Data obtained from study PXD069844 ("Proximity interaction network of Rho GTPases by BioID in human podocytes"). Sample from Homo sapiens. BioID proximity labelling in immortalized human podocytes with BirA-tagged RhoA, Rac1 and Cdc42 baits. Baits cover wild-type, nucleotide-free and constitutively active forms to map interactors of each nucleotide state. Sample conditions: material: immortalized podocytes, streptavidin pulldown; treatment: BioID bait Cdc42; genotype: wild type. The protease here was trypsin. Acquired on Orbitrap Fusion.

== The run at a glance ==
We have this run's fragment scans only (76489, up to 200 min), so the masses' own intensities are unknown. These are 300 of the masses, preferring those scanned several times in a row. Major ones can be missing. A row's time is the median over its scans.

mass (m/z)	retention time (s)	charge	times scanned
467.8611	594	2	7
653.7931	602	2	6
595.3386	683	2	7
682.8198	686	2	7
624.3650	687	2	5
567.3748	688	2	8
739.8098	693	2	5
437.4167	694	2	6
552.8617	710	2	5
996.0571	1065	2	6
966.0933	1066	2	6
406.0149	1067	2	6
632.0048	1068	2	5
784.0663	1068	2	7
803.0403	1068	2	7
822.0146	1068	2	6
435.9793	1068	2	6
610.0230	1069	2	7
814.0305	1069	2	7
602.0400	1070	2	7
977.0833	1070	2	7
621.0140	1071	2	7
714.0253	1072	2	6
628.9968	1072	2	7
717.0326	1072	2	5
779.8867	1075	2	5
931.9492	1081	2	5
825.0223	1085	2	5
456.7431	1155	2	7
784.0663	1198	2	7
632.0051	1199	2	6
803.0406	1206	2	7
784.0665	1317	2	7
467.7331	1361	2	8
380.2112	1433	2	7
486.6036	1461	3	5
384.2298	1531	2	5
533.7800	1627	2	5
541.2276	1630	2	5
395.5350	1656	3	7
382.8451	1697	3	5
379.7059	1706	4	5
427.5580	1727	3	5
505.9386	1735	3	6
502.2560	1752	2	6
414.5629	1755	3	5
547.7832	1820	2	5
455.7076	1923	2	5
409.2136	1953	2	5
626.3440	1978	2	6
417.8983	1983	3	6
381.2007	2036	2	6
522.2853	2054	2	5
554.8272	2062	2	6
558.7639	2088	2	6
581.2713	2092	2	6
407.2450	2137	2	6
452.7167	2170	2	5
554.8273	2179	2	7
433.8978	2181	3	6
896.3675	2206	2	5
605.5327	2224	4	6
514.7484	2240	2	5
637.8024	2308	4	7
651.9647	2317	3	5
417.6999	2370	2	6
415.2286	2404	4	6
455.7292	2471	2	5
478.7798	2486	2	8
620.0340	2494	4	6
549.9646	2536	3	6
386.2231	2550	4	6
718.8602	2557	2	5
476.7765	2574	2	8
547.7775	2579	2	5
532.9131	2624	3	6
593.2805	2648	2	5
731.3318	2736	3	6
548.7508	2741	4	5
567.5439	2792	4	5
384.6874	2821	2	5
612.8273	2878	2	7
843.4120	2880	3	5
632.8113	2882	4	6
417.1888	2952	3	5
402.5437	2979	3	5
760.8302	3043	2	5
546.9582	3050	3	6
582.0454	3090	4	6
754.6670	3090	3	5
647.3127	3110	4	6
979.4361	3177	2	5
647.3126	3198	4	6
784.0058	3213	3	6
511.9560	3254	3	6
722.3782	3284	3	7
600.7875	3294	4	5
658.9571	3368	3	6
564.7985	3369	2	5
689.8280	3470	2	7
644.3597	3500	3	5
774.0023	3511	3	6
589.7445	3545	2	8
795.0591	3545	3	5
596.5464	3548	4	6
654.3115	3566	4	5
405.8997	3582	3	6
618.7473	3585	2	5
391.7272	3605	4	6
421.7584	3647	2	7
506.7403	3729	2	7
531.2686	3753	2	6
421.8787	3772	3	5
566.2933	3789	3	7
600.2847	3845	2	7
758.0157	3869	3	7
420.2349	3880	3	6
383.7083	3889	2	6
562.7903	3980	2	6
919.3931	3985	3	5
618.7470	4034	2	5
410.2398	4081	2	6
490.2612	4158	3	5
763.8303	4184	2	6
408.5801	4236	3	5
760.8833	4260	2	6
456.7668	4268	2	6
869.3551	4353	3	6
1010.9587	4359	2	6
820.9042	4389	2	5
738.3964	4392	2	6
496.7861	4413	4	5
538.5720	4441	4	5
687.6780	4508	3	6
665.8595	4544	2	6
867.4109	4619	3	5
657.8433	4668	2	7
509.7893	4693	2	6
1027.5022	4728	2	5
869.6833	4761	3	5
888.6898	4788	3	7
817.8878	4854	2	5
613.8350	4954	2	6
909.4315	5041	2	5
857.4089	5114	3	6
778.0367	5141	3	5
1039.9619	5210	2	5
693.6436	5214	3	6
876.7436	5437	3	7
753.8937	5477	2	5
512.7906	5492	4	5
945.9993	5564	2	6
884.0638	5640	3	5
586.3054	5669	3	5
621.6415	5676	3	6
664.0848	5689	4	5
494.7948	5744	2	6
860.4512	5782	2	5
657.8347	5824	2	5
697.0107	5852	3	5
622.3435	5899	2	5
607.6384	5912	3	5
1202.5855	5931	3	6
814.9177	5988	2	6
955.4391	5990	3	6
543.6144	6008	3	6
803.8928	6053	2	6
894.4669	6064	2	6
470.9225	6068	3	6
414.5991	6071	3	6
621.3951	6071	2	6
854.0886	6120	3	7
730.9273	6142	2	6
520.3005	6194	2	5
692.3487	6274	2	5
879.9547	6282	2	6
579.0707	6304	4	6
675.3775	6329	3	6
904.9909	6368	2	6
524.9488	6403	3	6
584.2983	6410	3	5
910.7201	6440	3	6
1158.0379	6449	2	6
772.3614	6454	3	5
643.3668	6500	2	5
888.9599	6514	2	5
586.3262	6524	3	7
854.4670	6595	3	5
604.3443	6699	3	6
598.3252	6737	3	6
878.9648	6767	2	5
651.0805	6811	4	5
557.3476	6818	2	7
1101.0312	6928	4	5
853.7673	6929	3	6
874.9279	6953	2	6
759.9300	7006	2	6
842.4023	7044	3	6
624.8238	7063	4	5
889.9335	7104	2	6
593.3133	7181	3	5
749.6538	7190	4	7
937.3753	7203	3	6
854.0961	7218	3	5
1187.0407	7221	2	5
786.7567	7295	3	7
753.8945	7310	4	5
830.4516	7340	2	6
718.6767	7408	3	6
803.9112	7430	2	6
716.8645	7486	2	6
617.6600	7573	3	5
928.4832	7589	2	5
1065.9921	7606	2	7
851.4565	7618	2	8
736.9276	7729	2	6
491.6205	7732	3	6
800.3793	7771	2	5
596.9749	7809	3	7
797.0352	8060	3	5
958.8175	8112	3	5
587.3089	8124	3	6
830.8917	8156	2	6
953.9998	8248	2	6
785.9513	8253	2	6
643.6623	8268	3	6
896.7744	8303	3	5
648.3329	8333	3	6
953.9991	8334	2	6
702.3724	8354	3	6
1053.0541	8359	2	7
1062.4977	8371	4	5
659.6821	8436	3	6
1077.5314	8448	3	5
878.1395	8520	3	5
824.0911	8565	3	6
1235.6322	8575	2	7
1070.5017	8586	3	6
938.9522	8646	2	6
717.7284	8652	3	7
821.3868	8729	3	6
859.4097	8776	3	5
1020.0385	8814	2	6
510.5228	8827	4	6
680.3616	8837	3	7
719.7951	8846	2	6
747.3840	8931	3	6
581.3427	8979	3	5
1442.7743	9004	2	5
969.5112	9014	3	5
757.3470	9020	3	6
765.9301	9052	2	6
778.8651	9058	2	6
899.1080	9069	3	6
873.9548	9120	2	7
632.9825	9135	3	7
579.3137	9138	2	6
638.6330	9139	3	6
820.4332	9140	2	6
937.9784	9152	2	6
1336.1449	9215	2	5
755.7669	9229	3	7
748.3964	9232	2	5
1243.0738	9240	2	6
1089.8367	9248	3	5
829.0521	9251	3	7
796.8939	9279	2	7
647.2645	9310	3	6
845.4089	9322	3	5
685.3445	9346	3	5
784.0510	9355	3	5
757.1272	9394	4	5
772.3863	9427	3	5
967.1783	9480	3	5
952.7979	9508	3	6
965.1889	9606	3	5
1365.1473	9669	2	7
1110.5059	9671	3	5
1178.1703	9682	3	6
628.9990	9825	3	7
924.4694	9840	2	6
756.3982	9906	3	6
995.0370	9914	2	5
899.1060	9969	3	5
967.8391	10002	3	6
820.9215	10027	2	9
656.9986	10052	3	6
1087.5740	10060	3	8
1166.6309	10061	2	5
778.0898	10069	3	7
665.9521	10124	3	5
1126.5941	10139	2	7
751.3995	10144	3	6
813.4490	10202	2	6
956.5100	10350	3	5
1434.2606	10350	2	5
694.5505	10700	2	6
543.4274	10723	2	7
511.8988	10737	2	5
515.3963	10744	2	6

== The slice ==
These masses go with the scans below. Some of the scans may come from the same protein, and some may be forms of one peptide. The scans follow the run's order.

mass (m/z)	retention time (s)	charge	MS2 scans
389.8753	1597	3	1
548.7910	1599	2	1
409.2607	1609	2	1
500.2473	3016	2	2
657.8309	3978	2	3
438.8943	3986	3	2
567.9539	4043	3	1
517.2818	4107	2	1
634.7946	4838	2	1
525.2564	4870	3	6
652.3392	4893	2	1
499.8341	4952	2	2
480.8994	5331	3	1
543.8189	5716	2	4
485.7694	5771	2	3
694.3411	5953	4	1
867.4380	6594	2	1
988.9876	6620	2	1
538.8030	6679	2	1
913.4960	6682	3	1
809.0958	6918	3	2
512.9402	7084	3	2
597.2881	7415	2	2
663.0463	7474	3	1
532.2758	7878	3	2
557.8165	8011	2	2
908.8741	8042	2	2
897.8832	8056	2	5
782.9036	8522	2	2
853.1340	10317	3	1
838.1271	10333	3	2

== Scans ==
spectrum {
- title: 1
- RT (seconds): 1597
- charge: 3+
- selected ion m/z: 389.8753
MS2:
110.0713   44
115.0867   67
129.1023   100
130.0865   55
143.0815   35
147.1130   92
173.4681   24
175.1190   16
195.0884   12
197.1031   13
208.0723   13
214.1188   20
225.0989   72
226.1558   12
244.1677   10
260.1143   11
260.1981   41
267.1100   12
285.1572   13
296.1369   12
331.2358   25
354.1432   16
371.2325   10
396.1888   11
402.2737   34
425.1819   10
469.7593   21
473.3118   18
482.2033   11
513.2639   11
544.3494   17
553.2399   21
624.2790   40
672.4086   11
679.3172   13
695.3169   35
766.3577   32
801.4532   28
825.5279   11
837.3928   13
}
Best hit: AASHEQAAAALK (very high)
Protein: Disks large homolog 1 (DLG1, Q12959)
What each peak is: 147.11 y1; 260.20 y2; 331.24 y3; 402.27 y4; 473.31 y5; 544.35 y6; 672.41 y7; 801.45 y8; 469.76 y9 2+; 143.08 b2; 624.28 b6; 695.32 b7; 766.36 b8; 837.39 b9; 129.10 y1-H2O; 130.09 y1-NH3; 115.09 a2; 197.10 internal-SH-CO; 214.12 internal-AAA; 225.10 internal-SH; 267.11 internal-HE; 285.16 internal-AAAA; 296.14 internal-ASH; 354.14 internal-SHE; 425.18 internal-ASHE; 482.20 internal-SHEQ; 110.07 imm(H)

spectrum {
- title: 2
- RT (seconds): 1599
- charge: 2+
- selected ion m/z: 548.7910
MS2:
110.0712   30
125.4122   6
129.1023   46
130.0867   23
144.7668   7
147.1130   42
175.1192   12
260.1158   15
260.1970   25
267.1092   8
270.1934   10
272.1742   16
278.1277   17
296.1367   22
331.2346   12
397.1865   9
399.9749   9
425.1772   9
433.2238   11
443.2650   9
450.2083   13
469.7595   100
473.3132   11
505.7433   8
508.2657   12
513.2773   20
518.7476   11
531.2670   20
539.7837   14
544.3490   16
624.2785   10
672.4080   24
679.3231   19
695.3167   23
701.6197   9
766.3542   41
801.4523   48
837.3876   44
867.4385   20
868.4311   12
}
Against scan 1, this peptide measures about 71.04 Da lighter. The peaks in common include scan 1's y1, y2, y3, y5, y6, y7, y8 and y9 2+. Shifted by that mass: that scan's b7 to 624.28 (b6 here), b8 to 695.32 (b7 here), b9 to 766.35 (b8 here).
Best hit: ASHEQAAAALK (very high)
Protein: Disks large homolog 1 (DLG1, Q12959) (or a close relative)
What each peak is: 147.11 y1; 260.20 y2; 331.23 y3; 473.31 y5; 544.35 y6; 672.41 y7; 801.45 y8; 469.76 y9 2+; 513.28 y10 2+; 296.14 b3; 425.18 b4; 624.28 b6; 695.32 b7; 766.35 b8; 837.39 b9; 129.10 y1-H2O; 130.09 y1-NH3; 278.13 b3-H2O; 397.19 a4; 539.78 prec-H2O 2+; 267.11 internal-HE; 110.07 imm(H)

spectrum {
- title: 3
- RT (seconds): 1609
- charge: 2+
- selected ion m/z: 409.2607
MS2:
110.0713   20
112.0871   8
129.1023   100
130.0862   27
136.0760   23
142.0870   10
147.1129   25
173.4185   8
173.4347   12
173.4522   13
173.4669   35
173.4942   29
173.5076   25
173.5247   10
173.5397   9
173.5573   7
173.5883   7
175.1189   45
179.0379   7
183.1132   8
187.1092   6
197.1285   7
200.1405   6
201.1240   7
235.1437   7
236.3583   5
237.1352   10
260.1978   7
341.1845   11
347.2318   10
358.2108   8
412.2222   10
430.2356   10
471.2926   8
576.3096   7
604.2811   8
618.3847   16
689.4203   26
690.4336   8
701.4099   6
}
Best hit: KASAISIK (very high)
Protein: PEST proteolytic signal-containing nuclear protein (PCNP, Q8WW12)
What each peak is: 147.11 y1; 260.20 y2; 347.23 y3; 618.38 y6; 689.42 y7; 200.14 b2; 358.21 b4; 471.29 b5; 129.10 y1-H2O; 130.09 y1-NH3; 183.11 b2-NH3; 341.18 b4-NH3

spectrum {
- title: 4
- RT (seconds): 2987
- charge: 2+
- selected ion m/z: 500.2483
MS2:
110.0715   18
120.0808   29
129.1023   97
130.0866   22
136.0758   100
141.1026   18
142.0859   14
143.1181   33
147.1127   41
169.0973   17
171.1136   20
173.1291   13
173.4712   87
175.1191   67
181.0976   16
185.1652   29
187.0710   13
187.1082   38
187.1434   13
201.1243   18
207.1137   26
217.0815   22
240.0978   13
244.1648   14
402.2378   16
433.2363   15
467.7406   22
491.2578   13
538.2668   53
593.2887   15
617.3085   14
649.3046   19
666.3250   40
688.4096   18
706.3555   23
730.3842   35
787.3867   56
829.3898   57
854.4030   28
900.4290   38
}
Best hit: VAYQAYER (very high)
Protein: Transmembrane and coiled-coil domain protein 3 (TMCC3, Q9ULS5)
What each peak is: 175.12 y1; 538.27 y4; 666.33 y5; 829.39 y6; 900.43 y7; 171.11 b2; 649.30 y5-NH3; 143.12 a2; 136.08 imm(Y)

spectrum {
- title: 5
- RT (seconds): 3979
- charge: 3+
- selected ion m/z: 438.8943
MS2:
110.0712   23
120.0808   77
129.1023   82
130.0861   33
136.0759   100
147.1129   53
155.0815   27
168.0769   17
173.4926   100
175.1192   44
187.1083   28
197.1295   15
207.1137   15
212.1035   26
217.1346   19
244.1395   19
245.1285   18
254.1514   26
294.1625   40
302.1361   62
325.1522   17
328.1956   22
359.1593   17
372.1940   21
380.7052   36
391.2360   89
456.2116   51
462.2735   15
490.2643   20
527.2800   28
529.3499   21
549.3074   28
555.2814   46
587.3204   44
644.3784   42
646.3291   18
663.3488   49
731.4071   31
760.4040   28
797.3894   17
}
Best hit: K(+58.01)DPGVPNSAPFK (moderate)
Protein: Guanine nucleotide-binding protein-like 3 (GNL3, Q9BVP2), if the peptide is right
What each peak is: 147.11 y1; 391.24 y3; 462.27 y4; 549.31 y5; 663.35 y6; 760.40 y7; 380.71 y7 2+; 302.14 b2; 456.21 b4; 555.28 b5; 129.10 y1-H2O; 130.09 y1-NH3; 646.33 y6-NH3; 372.19 y7-NH3 2+; 155.08 internal-PG; 197.13 internal-VP; 212.10 internal-PN; 217.13 internal-PF-CO; 245.13 internal-PF; 254.15 internal-PGV; 120.08 imm(F)

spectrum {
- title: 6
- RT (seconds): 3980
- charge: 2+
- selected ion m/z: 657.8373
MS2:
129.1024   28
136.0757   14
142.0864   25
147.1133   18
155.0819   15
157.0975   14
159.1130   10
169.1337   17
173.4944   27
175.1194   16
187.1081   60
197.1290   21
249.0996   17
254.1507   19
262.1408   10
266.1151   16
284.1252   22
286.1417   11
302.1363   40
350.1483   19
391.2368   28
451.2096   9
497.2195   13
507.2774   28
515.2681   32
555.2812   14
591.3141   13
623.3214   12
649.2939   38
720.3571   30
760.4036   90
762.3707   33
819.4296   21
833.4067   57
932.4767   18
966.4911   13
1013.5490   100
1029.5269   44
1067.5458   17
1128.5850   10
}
Best hit: K(+58.01)DPGVPNSAPFK (low)
Protein: Guanine nucleotide-binding protein-like 3 (GNL3, Q9BVP2), if the peptide is right
What each peak is: 147.11 y1; 391.24 y3; 760.40 y7; 1013.55 y10; 507.28 y10 2+; 1128.59 y11; 302.14 b2; 555.28 b5; 129.10 y1-H2O; 284.13 b2-H2O; 159.11 a1; 254.15 internal-PGV

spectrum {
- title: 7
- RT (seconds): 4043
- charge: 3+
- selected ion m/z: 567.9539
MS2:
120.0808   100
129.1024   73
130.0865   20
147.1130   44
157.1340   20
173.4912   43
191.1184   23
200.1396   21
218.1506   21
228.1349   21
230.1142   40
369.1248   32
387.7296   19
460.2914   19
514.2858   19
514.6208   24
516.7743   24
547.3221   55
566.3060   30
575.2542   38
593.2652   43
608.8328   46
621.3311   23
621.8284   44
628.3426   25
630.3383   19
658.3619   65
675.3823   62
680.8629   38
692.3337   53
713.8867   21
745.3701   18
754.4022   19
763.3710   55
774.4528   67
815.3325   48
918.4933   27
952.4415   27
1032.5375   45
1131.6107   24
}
Best hit: C(+58.01)PQVEEAIVQSGQKK (very high)
Protein: Guanine nucleotide-binding protein-like 3 (GNL3, Q9BVP2)
What each peak is: 147.11 y1; 460.29 y4; 547.32 y5; 675.38 y6; 774.45 y7; 387.73 y7 2+; 608.83 y11 2+; 658.36 y12 2+; 514.29 y14 3+; 815.33 b7; 129.10 y1-H2O; 130.09 y1-NH3; 713.89 y13-NH3 2+; 369.12 b3-H2O; 514.62 y14 3+ iso1
Likely co-fragmented peptide: KTC(+58.01)TTVAFTQVNSEDKGALAK, charge 4, m/z 568.29; its peaks: 218.15 y2; 593.27 b5; 692.33 b6; 763.37 b7; 918.49 y9; 1032.54 y10; 1131.61 y11

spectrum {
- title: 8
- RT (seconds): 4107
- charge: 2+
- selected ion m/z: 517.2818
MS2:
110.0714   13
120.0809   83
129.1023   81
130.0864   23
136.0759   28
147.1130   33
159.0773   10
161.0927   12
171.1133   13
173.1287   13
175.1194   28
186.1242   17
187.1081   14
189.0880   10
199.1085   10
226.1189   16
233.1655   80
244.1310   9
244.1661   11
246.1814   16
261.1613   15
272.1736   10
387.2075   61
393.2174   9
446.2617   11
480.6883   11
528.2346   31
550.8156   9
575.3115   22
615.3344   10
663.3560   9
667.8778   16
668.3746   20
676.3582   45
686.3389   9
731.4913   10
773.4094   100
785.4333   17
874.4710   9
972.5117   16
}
Best hit: FLPTEAEVK (very high)
Protein: Formin-like protein 3 (FMNL3, Q8IVF7)
What each peak is: 147.11 y1; 246.18 y2; 446.26 y4; 575.31 y5; 676.36 y6; 773.41 y7; 387.21 y7 2+; 261.16 b2; 129.10 y1-H2O; 130.09 y1-NH3; 233.17 a2; 171.11 internal-PT-CO; 199.11 internal-PT; 528.23 internal-PTEAE; 120.08 imm(F)

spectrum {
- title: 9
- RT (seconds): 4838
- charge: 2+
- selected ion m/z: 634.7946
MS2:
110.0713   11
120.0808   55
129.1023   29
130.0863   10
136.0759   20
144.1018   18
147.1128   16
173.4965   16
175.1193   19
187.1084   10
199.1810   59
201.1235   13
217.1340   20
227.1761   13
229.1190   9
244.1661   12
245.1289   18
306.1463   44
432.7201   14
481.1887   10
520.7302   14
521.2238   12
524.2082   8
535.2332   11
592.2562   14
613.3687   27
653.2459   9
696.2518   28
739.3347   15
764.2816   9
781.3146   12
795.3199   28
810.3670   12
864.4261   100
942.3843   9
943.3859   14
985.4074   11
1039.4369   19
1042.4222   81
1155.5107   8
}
Best hit: LLGGFQETC(+58.01)S(+27.99)K (moderate) / LLGGFQET(+27.99)C(+58.01)SK (very low)
The peaks do not settle the modification site.
Protein: Guanine nucleotide-binding protein-like 3 (GNL3, Q9BVP2)
What each peak is under the best match: 147.11 y1; 524.21 y4; 653.25 y5; 781.31 y6; 985.41 y8; 1042.42 y9; 1155.51 y10; 227.18 b2; 129.10 y1-H2O; 130.09 y1-NH3; 764.28 y6-NH3; 199.18 a2; 120.08 imm(F)

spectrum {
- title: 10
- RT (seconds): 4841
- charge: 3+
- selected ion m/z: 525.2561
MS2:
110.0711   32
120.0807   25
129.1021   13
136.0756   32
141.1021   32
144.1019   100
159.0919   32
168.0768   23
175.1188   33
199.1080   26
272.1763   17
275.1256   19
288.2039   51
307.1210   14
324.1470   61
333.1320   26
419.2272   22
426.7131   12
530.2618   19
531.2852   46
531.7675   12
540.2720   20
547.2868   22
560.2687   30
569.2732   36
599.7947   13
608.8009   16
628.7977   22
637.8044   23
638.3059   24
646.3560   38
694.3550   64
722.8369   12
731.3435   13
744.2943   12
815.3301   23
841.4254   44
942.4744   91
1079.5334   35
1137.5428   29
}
Against scan 7, the neutral mass is about 128.09 Da lighter. Recurring here: that scan's b7. Moved by the same mass: that scan's y5 to 419.23 (y4 here), y6 to 547.29 (y5 here), y7 to 646.36 (y6 here).
Best hit: C(+58.01)PQVEEAIVQSGQK (high)
Protein: Guanine nucleotide-binding protein-like 3 (GNL3, Q9BVP2)
What each peak is: 419.23 y4; 547.29 y5; 646.36 y6; 744.29 b6; 815.33 b7; 129.10 y1-H2O; 530.26 y5-NH3

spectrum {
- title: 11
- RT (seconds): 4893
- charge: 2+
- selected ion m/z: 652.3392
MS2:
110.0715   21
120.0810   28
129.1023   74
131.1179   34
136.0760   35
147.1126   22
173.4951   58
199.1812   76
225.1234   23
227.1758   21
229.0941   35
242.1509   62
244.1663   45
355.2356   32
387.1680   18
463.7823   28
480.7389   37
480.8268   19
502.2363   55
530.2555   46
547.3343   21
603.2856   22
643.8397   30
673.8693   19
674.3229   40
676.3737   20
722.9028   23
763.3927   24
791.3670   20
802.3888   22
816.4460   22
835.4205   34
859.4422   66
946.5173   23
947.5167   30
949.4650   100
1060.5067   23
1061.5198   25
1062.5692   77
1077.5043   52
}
Best hit: IIQFQATPC(+58.01)PK (very high)
Protein: Recombining binding protein suppressor of hairless (RBPJ, Q06330)
What each peak is: 147.11 y1; 244.17 y2; 502.24 y4; 603.29 y5; 674.32 y6; 802.39 y7; 1077.50 y9; 227.18 b2; 355.24 b3; 1060.51 b9; 129.10 y1-H2O; 387.17 y3-H2O; 530.26 y9-H2O 2+; 199.18 a2; 120.08 imm(F)

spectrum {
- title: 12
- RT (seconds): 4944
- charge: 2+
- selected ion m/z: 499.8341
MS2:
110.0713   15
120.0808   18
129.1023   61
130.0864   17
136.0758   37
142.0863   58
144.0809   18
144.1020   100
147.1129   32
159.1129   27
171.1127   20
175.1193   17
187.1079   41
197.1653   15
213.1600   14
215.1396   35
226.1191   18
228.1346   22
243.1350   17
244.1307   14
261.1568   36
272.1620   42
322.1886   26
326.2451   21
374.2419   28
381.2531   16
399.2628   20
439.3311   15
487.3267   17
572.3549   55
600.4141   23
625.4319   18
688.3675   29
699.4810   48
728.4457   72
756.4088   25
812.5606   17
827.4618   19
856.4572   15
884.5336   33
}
Best hit: K(+58.01)LVLILNK (moderate)
Protein: Guanine nucleotide-binding protein-like 3 (GNL3, Q9BVP2), if the peptide is right
What each peak is: 147.11 y1; 261.16 y2; 374.24 y3; 487.33 y4; 600.41 y5; 699.48 y6; 812.56 y7; 399.26 b3; 625.43 b5; 129.10 y1-H2O; 130.09 y1-NH3; 244.13 y2-NH3; 381.25 b3-H2O; 159.11 a1; 326.25 internal-LVL; 439.33 internal-LVLI

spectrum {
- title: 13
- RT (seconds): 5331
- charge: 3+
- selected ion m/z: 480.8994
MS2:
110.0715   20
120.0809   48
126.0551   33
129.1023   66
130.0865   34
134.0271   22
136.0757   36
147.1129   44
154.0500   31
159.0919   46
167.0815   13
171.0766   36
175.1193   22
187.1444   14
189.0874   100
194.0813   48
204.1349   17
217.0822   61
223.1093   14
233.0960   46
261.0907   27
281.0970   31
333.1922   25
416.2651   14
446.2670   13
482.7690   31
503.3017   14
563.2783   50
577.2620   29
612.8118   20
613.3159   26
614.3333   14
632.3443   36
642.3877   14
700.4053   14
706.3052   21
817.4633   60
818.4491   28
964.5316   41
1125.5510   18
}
Best hit: SEVC(+58.01)FGKEGLWK (very high)
Protein: Guanine nucleotide-binding protein-like 3 (GNL3, Q9BVP2)
What each peak is: 147.11 y1; 333.19 y2; 503.30 y4; 632.34 y5; 817.46 y7; 964.53 y8; 482.77 y8 2+; 1125.55 y9; 563.28 y9 2+; 612.81 y10 2+; 217.08 b2; 129.10 y1-H2O; 130.09 y1-NH3; 614.33 y5-H2O; 189.09 a2; 233.10 internal-VC(+58.01)-CO; 261.09 internal-VC(+58.01); 120.08 imm(F); 159.09 imm(W); 613.32 y10 2+ iso1

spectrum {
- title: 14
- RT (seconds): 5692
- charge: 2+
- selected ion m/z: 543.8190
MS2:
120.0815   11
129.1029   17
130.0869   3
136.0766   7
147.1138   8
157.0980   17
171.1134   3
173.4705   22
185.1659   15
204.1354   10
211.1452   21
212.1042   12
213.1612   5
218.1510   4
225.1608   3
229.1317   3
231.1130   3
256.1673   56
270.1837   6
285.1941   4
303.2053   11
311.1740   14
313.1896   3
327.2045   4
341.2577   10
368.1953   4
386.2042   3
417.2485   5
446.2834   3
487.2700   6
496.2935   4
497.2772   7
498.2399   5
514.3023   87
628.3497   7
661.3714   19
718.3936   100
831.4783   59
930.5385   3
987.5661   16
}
Best hit: VGVIGFPNVGK (very high)
Protein: Guanine nucleotide-binding protein-like 3 (GNL3, Q9BVP2)
What each peak is: 147.11 y1; 204.14 y2; 303.21 y3; 417.25 y4; 514.30 y5; 661.37 y6; 718.39 y7; 831.48 y8; 930.54 y9; 987.57 y10; 157.10 b2; 256.17 b3; 130.09 y1-NH3; 285.19 y3-H2O; 497.28 y5-NH3; 129.10 a2; 171.11 internal-IG; 185.17 internal-VI-CO; 212.10 internal-PN; 213.16 internal-VI; 270.18 internal-GVI; 311.17 internal-PNV; 327.20 internal-GVIG; 368.20 internal-PNVG; 120.08 imm(F)

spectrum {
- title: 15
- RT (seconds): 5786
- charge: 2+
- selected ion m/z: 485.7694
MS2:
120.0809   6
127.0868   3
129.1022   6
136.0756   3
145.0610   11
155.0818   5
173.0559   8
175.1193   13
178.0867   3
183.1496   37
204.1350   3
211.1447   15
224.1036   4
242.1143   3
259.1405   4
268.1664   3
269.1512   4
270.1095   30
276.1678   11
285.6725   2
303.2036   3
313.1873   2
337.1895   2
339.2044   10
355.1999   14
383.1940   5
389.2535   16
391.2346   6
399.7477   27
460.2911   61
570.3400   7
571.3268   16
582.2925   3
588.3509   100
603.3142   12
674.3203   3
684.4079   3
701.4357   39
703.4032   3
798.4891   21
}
Best hit: (-17.03)-QNTLAALTR (high)
Protein: Adenylate cyclase type 8 (ADCY8, P40145)
What each peak is: 175.12 y1; 276.17 y2; 389.25 y3; 460.29 y4; 582.29 b6; 259.14 y2-NH3

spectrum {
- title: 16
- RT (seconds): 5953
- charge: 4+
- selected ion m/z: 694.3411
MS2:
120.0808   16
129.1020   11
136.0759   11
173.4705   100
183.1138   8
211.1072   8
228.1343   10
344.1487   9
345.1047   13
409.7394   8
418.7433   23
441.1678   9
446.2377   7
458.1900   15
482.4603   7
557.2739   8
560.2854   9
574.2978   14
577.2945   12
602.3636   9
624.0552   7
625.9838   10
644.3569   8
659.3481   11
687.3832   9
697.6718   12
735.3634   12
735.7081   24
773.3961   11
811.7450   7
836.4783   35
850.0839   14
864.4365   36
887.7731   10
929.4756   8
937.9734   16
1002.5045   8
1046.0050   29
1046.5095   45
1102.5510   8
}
Best hit: INDDLISEFPDKFGSC(+58.01)VPHTTRPK (high)
Protein: Disks large homolog 1 (DLG1, Q12959) (or a close relative)
What each peak is: 602.36 y5; 836.48 y7; 418.74 y7 2+; 864.44 y15 2+; 937.97 y16 2+; 1002.50 y17 2+; 1046.01 y18 2+; 697.67 y18 3+; 1102.55 y19 2+; 735.36 y19 3+; 887.77 y23 3+; 228.13 b2; 458.19 b4; 129.10 y1-H2O; 409.74 y7-H2O 2+; 211.11 b2-NH3; 441.17 b4-NH3; 344.15 internal-DDL; 345.10 internal-NDD; 120.08 imm(F); 1046.51 y18 2+ iso1

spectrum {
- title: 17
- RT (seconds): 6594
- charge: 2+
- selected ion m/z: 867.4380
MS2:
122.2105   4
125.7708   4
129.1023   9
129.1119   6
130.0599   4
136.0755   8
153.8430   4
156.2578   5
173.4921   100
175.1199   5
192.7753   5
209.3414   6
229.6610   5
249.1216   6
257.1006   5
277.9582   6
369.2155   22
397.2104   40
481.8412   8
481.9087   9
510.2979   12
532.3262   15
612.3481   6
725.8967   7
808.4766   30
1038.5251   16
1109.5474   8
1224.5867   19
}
Best hit: (-17.03)-QTALLDADDPVSQLHK (high)
Protein: Recombining binding protein suppressor of hairless (RBPJ, Q06330)
What each peak is: 612.35 y5; 808.48 y7; 1038.53 y9; 1109.55 y10; 1224.59 y11; 397.21 b4; 510.30 b5; 129.10 y1-H2O; 369.22 a4

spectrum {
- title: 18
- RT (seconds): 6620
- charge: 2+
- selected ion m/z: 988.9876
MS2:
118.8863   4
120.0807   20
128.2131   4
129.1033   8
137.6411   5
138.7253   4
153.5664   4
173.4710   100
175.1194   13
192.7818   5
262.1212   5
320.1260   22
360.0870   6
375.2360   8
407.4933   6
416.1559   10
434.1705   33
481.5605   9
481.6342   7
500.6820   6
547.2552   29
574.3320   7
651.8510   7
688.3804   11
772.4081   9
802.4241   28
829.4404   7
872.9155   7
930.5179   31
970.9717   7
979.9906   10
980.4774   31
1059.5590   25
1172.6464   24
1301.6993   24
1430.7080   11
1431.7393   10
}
Best hit: (+27.99)-SGFNLEELEKNNAQSIR (high)
Protein: Guanine nucleotide-binding protein-like 3 (GNL3, Q9BVP2)
What each peak is: 175.12 y1; 375.24 y3; 574.33 y5; 688.38 y6; 802.42 y7; 930.52 y8; 1059.56 y9; 1172.65 y10; 1301.70 y11; 1430.71 y12; 772.41 y13 2+; 829.44 y14 2+; 320.13 b3; 434.17 b4; 547.26 b5; 416.16 b4-H2O; 979.99 prec-H2O 2+; 980.48 prec-NH3 2+; 262.12 internal-FN; 120.08 imm(F)

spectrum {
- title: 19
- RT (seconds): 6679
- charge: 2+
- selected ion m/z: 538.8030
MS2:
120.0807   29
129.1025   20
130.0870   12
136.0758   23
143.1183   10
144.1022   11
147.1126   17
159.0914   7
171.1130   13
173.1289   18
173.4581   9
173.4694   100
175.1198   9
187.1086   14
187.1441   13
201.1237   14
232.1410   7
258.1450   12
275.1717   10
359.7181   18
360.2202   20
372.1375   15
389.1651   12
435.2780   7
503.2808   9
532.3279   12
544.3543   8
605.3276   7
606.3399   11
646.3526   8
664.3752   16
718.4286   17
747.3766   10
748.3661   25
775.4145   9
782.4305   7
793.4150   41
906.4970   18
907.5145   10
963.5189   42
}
Best hit: LGLEEFLQK (very high)
Protein: Formin-like protein 3 (FMNL3, Q8IVF7)
What each peak is: 147.11 y1; 275.17 y2; 664.38 y5; 793.42 y6; 906.50 y7; 963.52 y8; 171.11 b2; 129.10 y1-H2O; 130.09 y1-NH3; 258.15 y2-NH3; 646.35 y5-H2O; 143.12 a2; 120.08 imm(F)

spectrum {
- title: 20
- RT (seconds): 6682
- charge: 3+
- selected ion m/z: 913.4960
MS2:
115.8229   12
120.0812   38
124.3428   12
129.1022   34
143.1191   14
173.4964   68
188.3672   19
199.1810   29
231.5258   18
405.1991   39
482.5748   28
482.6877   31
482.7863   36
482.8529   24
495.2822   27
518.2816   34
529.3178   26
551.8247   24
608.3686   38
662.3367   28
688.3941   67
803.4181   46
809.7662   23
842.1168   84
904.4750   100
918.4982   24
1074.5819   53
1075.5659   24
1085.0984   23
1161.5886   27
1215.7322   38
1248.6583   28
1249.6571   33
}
Best hit: AIKGPHLANSILFQSSGLTN(+0.98)GIIEEK (high)
Protein: Guanine nucleotide-binding protein-like 3 (GNL3, Q9BVP2)
What each peak is: 405.20 y3; 518.28 y4; 688.39 y6; 803.42 y7; 904.48 y8; 1074.58 y10; 1161.59 y11; 495.28 b10 2+; 551.82 b11 2+; 1215.73 b12; 608.37 b12 2+; 129.10 y1-H2O; 120.08 imm(F)

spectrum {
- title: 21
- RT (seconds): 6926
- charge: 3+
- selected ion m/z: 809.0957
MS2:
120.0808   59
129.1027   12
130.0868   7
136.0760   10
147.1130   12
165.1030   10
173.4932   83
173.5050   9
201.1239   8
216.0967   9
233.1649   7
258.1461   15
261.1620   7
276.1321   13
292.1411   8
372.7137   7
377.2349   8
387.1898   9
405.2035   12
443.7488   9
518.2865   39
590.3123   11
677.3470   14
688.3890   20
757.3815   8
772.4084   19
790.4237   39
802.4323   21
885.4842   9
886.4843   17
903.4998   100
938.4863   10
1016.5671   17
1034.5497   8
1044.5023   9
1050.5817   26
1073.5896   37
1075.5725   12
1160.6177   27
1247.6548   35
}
Against scan 20, this peptide measures about 313.20 Da lighter. Shared peaks include scan 20's y3, y4 and y6.
Best hit: GPHLANSILFQSSGLTNGIIEEK (very high)
Protein: Guanine nucleotide-binding protein-like 3 (GNL3, Q9BVP2)
What each peak is: 147.11 y1; 405.20 y3; 518.29 y4; 688.39 y6; 802.43 y7; 1016.57 y9; 1073.59 y10; 1160.62 y11; 1247.65 y12; 292.14 b3; 590.31 b6; 677.35 b7; 790.42 b8; 903.50 b9; 1050.58 b10; 1075.57 b21 2+; 129.10 y1-H2O; 130.09 y1-NH3; 258.15 y2-H2O; 387.19 y3-H2O; 772.41 b8-H2O; 885.48 b9-H2O; 886.48 b9-NH3; 443.75 b9-NH3 2+; 201.12 internal-SI; 233.16 internal-LF-CO; 261.16 internal-LF; 120.08 imm(F)

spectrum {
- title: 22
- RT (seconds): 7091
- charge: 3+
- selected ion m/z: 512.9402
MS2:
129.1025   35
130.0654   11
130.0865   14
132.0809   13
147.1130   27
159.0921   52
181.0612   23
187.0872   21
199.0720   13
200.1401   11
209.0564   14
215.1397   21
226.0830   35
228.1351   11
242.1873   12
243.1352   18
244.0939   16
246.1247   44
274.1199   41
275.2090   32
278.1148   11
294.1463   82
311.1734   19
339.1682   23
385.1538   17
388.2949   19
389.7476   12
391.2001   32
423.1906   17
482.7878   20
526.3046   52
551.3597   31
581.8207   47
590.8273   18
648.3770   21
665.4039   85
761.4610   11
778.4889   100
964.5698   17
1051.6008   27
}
Best hit: ENLESWLNYLKK (very high)
Protein: Guanine nucleotide-binding protein-like 3 (GNL3, Q9BVP2)
What each peak is: 147.11 y1; 275.21 y2; 388.29 y3; 551.36 y4; 665.40 y5; 778.49 y6; 389.75 y6 2+; 964.57 y7; 482.79 y7 2+; 1051.60 y8; 526.30 y8 2+; 590.83 y9 2+; 244.09 b2; 129.10 y1-H2O; 130.09 y1-NH3; 648.38 y5-NH3; 761.46 y6-NH3; 581.82 y9-H2O 2+; 226.08 b2-H2O; 339.17 b3-H2O; 200.14 internal-NL-CO; 215.14 internal-LE-CO; 228.14 internal-NL; 242.19 internal-LK; 243.14 internal-LE; 246.12 internal-SW-CO; 274.12 internal-SW; 278.11 internal-NY; 391.20 internal-LNY; 159.09 imm(W)

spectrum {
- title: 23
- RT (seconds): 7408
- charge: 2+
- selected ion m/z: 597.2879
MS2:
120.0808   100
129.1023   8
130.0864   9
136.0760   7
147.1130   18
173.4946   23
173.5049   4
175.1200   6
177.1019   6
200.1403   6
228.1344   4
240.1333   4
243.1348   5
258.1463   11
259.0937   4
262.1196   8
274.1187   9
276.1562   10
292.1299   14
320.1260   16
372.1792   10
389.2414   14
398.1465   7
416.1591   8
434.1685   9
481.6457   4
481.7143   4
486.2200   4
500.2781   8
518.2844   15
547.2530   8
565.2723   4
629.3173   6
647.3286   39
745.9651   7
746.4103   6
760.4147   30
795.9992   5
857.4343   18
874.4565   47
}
Against scan 18, this peptide measures about 783.40 Da lighter. The peaks in common include that scan's b3, b4 and b5. Moved by the same mass: scan 18's y8 to 147.11 (y1 here), y9 to 276.16 (y2 here), y10 to 389.24 (y3 here).
Best hit: (+27.99)-SGFNLEELEK (high)
Protein: Guanine nucleotide-binding protein-like 3 (GNL3, Q9BVP2)
What each peak is: 147.11 y1; 276.16 y2; 389.24 y3; 518.28 y4; 647.33 y5; 760.41 y6; 874.46 y7; 320.13 b3; 434.17 b4; 547.25 b5; 129.10 y1-H2O; 130.09 y1-NH3; 258.15 y2-H2O; 500.28 y4-H2O; 629.32 y5-H2O; 857.43 y7-NH3; 416.16 b4-H2O; 292.13 a3; 200.14 internal-NL-CO; 228.13 internal-NL; 243.13 internal-LE; 259.09 internal-EE; 262.12 internal-FN; 372.18 internal-LEE; 486.22 internal-NLEE; 120.08 imm(F)

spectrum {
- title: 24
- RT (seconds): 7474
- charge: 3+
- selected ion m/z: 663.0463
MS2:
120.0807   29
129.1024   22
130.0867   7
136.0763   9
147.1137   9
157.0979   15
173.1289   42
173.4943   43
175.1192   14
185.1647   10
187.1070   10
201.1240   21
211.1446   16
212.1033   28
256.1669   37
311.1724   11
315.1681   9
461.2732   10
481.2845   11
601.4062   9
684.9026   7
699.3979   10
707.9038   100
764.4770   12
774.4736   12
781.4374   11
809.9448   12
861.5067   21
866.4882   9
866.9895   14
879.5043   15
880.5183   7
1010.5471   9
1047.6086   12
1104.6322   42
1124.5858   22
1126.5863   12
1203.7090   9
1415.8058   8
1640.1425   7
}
Compared with scan 14, this peptide measures about 900.49 Da heavier. Shared peaks include scan 14's b2, b3 and y1. Shifted by that mass: that scan's y2 to 1104.63 (y10 here), y3 to 1203.71 (y11 here).
Best hit: VGVIGFPNVGK(+58.01)SSIINSLK (moderate)
Protein: Guanine nucleotide-binding protein-like 3 (GNL3, Q9BVP2), if the peptide is right
What each peak is: 147.11 y1; 461.27 y4; 774.47 y7; 861.51 y8; 1047.61 y9; 1104.63 y10; 1203.71 y11; 707.90 y13 2+; 781.44 y14 2+; 809.94 y15 2+; 866.49 y16 2+; 157.10 b2; 256.17 b3; 130.09 y1-NH3; 129.10 a2; 173.13 internal-SI-CO; 201.12 internal-SI; 212.10 internal-PN; 311.17 internal-PNV; 315.17 internal-INS; 120.08 imm(F); 866.99 y16 2+ iso1

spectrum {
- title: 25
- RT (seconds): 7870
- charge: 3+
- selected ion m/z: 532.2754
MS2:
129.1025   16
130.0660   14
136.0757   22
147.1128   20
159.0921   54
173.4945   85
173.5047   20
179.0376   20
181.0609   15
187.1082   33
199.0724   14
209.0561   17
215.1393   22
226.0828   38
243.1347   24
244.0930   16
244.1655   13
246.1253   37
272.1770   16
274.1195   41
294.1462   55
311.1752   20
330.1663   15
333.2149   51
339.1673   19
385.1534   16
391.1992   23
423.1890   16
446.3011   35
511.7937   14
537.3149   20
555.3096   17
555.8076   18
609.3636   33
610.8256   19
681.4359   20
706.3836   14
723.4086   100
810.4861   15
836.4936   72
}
Relative to scan 22, this peptide measures about 58.01 Da heavier. Recurring here: that scan's b2 and y1. Moved by the same mass: scan 22's y2 to 333.21, y3 to 446.30, y4 to 609.36, y5 to 723.41, y6 to 836.49.
Best hit: ENLESWLNYLK(+58.01)K (moderate)
Protein: Guanine nucleotide-binding protein-like 3 (GNL3, Q9BVP2), if the peptide is right
What each peak is: 147.11 y1; 333.21 y2; 446.30 y3; 609.36 y4; 723.41 y5; 836.49 y6; 511.79 y7 2+; 555.31 y8 2+; 244.09 b2; 129.10 y1-H2O; 215.14 y3-NH3 2+; 706.38 y5-NH3; 610.83 y9-H2O 2+; 226.08 b2-H2O; 339.17 b3-H2O; 243.13 internal-LE; 246.13 internal-SW-CO; 274.12 internal-SW; 330.17 internal-LES; 391.20 internal-LNY; 136.08 imm(Y); 159.09 imm(W); 555.81 y8 2+ iso1

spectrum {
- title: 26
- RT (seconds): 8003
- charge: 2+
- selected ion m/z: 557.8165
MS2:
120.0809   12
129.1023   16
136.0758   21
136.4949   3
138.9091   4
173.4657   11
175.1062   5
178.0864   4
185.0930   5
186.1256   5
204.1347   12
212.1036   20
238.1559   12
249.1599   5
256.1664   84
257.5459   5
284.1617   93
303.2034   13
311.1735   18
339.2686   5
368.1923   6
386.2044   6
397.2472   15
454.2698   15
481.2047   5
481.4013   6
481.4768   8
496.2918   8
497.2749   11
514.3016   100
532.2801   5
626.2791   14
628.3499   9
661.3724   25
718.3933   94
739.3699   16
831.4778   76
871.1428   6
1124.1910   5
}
Compared with scan 14, this peptide measures about 28.00 Da heavier. The peaks in common include that scan's y2, y3, y5, y6, y7 and y8. Shifted by that mass: scan 14's b2 to 185.09, b3 to 284.16.
Best hit: (+27.99)-VGVIGFPNVGK (high)
Protein: Guanine nucleotide-binding protein-like 3 (GNL3, Q9BVP2)
What each peak is: 204.13 y2; 303.20 y3; 514.30 y5; 661.37 y6; 718.39 y7; 831.48 y8; 185.09 b2; 284.16 b3; 397.25 b4; 454.27 b5; 129.10 y1-H2O; 186.13 y2-H2O; 497.27 y5-NH3; 256.17 a3; 212.10 internal-PN; 311.17 internal-PNV; 368.19 internal-PNVG; 120.08 imm(F)

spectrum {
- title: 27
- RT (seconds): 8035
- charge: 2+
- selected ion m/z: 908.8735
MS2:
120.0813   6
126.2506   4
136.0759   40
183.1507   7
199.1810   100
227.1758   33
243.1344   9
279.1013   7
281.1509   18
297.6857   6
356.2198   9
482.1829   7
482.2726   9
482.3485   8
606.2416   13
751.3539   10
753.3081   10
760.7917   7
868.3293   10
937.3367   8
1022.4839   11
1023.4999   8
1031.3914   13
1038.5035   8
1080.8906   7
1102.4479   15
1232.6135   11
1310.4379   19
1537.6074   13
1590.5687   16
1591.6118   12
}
Best hit: IIEEDDAYDFSTDYV plus a sodium ion in place of a proton (+21.982 Da), site not determined (high)
Protein: Guanine nucleotide-binding protein-like 3 (GNL3, Q9BVP2)
What each peak is: 281.15 y2; 606.24 y5; 753.31 y6; 868.33 y7; 1031.39 y8; 1102.45 y9; 1590.57 y13; 227.18 b2; 356.22 b3; 199.18 a2; 243.13 internal-IE; 120.08 imm(F); 136.08 imm(Y)

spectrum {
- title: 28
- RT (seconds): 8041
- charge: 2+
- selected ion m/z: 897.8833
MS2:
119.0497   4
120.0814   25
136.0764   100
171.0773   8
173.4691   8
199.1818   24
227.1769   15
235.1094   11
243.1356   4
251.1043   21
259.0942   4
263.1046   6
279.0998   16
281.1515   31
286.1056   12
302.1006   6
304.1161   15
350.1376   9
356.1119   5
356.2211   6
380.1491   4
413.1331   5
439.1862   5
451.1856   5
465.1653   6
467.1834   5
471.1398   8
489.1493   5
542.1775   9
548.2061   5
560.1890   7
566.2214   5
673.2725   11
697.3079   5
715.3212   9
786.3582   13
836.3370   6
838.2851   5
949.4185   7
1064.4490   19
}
Compared with scan 27, the neutral mass is about 21.98 Da lighter. Recurring here: that scan's b2, b3 and y2.
Best hit: IIEEDDAYDFSTDYV (very high)
Protein: Guanine nucleotide-binding protein-like 3 (GNL3, Q9BVP2)
What each peak is: 281.15 y2; 227.18 b2; 356.22 b3; 715.32 b6; 786.36 b7; 949.42 b8; 1064.45 b9; 697.31 b6-H2O; 199.18 a2; 235.11 internal-AY; 243.14 internal-IE; 251.10 internal-YD-CO; 259.09 internal-EE; 263.10 internal-DF; 279.10 internal-YD; 286.11 internal-STD-H2O; 302.10 internal-DDA; 304.12 internal-STD; 350.14 internal-DAY; 380.15 internal-TDY; 451.19 internal-DFST; 465.17 internal-DDAY; 467.18 internal-STDY; 489.15 internal-EEDD; 120.08 imm(F); 136.08 imm(Y)

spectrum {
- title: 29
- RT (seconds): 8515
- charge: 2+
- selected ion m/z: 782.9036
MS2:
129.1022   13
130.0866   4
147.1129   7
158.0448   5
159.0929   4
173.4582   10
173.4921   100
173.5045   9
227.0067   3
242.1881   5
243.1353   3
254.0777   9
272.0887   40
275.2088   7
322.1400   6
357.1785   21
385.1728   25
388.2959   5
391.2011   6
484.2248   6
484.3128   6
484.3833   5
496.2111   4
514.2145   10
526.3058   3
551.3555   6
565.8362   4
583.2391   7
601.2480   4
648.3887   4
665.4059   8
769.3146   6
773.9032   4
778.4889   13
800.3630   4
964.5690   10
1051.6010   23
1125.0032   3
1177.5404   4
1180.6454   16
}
Against scan 22, this peptide measures about 27.99 Da heavier. The peaks in common include that scan's y2, y3, y4, y5, y6, y7, y8 and y8 2+. Shifted by that mass: that scan's b2 to 272.09.
Best hit: (+27.99)-ENLESWLNYLKK (high)
Protein: Guanine nucleotide-binding protein-like 3 (GNL3, Q9BVP2)
What each peak is: 147.11 y1; 275.21 y2; 388.30 y3; 551.36 y4; 665.41 y5; 778.49 y6; 964.57 y7; 1051.60 y8; 526.31 y8 2+; 1180.65 y9; 158.04 b1; 272.09 b2; 385.17 b3; 514.21 b4; 601.25 b5; 129.10 y1-H2O; 130.09 y1-NH3; 254.08 b2-H2O; 496.21 b4-H2O; 583.24 b5-H2O; 769.31 b6-H2O; 357.18 a3; 773.90 prec-H2O 2+; 242.19 internal-LK; 243.14 internal-LE; 391.20 internal-LNY; 159.09 imm(W)

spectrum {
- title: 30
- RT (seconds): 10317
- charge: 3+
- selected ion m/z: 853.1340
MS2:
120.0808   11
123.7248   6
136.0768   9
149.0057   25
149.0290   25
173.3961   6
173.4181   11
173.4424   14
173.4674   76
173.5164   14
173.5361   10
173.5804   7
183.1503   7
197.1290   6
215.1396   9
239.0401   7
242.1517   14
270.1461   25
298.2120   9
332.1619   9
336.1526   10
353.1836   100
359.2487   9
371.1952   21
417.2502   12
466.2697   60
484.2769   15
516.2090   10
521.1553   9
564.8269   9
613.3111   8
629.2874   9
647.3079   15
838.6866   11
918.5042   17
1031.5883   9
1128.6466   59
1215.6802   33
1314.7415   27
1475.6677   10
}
Best hit: (+27.99)-QITIIDSPSFIVSPLNSSSALALR (low)
Protein: Guanine nucleotide-binding protein-like 3 (GNL3, Q9BVP2), if the peptide is right
What each peak is: 918.50 y9; 1031.59 y10; 1128.65 y11; 564.83 y11 2+; 1215.68 y12; 1314.74 y13; 270.15 b2; 371.20 b3; 484.28 b4; 353.18 b3-H2O; 466.27 b4-H2O; 242.15 a2; 197.13 internal-IT-H2O; 215.14 internal-IT; 298.21 internal-LAL; 332.16 internal-PSF; 120.08 imm(F)

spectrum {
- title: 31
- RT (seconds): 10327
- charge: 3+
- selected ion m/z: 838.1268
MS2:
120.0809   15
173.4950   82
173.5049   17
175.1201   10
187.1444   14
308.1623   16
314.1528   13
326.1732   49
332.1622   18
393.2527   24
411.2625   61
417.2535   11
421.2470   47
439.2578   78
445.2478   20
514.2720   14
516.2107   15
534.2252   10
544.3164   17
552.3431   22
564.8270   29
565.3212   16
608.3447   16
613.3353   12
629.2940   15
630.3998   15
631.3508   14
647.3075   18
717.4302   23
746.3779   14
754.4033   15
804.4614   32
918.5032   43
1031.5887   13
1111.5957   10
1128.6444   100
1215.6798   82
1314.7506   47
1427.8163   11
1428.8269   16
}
Best hit: (-17.03)-QITIIDSPSFIVSPLNSSSALALR (very high)
Protein: Guanine nucleotide-binding protein-like 3 (GNL3, Q9BVP2)
What each peak is: 175.12 y1; 630.40 y6; 717.43 y7; 804.46 y8; 918.50 y9; 1031.59 y10; 1128.64 y11; 564.83 y11 2+; 1215.68 y12; 608.34 y12 2+; 1314.75 y13; 1427.82 y14; 326.17 b3; 439.26 b4; 552.34 b5; 754.40 b7; 308.16 b3-H2O; 421.25 b4-H2O; 411.26 a4; 314.15 internal-PSF-H2O; 332.16 internal-PSF; 445.25 internal-PSFI; 544.32 internal-PSFIV; 631.35 internal-PSFIVS; 120.08 imm(F); 1428.83 y14 iso1

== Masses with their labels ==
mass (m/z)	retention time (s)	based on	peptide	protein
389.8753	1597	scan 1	AASHEQAAAALK	DLG1
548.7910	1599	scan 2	ASHEQAAAALK	DLG1 (or a close relative)
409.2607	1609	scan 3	KASAISIK	PCNP
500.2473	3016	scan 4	VAYQAYER	TMCC3
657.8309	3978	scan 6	K(+58.01)DPGVPNSAPFK (only a guess)	GNL3, if the peptide is right
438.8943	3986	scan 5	K(+58.01)DPGVPNSAPFK (uncertain)	GNL3, if the peptide is right
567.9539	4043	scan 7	C(+58.01)PQVEEAIVQSGQKK	GNL3
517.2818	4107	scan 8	FLPTEAEVK	FMNL3
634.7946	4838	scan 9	LLGGFQETC(+58.01)S(+27.99)K (site uncertain)	GNL3
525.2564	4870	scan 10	C(+58.01)PQVEEAIVQSGQK	GNL3
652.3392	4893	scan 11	IIQFQATPC(+58.01)PK	RBPJ
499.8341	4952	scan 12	K(+58.01)LVLILNK (uncertain)	GNL3, if the peptide is right
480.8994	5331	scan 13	SEVC(+58.01)FGKEGLWK	GNL3
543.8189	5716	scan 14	VGVIGFPNVGK	GNL3
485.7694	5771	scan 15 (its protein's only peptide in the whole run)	(-17.03)-QNTLAALTR	ADCY8 (rests on one peptide)
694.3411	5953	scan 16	INDDLISEFPDKFGSC(+58.01)VPHTTRPK	DLG1 (or a close relative)
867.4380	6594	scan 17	(-17.03)-QTALLDADDPVSQLHK	RBPJ
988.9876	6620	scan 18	(+27.99)-SGFNLEELEKNNAQSIR	GNL3
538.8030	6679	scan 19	LGLEEFLQK	FMNL3
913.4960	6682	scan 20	AIKGPHLANSILFQSSGLTN(+0.98)GIIEEK	GNL3
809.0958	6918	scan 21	GPHLANSILFQSSGLTNGIIEEK	GNL3
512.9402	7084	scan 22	ENLESWLNYLKK	GNL3
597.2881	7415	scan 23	(+27.99)-SGFNLEELEK	GNL3
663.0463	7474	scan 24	VGVIGFPNVGK(+58.01)SSIINSLK (uncertain)	GNL3, if the peptide is right
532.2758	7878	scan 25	ENLESWLNYLK(+58.01)K (uncertain)	GNL3, if the peptide is right
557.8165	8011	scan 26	(+27.99)-VGVIGFPNVGK	GNL3
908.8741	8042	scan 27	IIEEDDAYDFSTDYV, carrying a sodium ion in place of a proton (+21.982 Da) at an undetermined site	GNL3
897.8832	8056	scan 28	IIEEDDAYDFSTDYV	GNL3
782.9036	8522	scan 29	(+27.99)-ENLESWLNYLKK	GNL3
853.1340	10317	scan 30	(+27.99)-QITIIDSPSFIVSPLNSSSALALR (only a guess)	GNL3, if the peptide is right
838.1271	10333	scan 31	(-17.03)-QITIIDSPSFIVSPLNSSSALALR	GNL3

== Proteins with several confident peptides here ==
- Scans 1, 2 and 16: 3 peptides of Disks large homolog 1 (DLG1, Q12959). These scans cover residues 522-533 and 727-750 of its 904 residues. 2 of the peptides could also come from a close relative.
- Scans 7, 9, 10, 13, 14, 18, 20, 21, 22, 23, 26, 27, 28, 29 and 31: 12 peptides of Guanine nucleotide-binding protein-like 3 (GNL3, Q9BVP2). These scans cover residues 158-172, 186-197, 231-253, 257-267, 300-323, 425-467 and 535-549 of its 549 residues. Scans 5, 6, 12, 24, 25 and 30 may belong here too.
- Scans 8 and 19: 2 peptides of Formin-like protein 3 (FMNL3, Q8IVF7). These scans cover residues 350-358 and 684-692 of its 1028 residues.
- Scans 11 and 17: 2 peptides of Recombining binding protein suppressor of hairless (RBPJ, Q06330). These scans cover residues 270-285 and 305-315 of its 500 residues.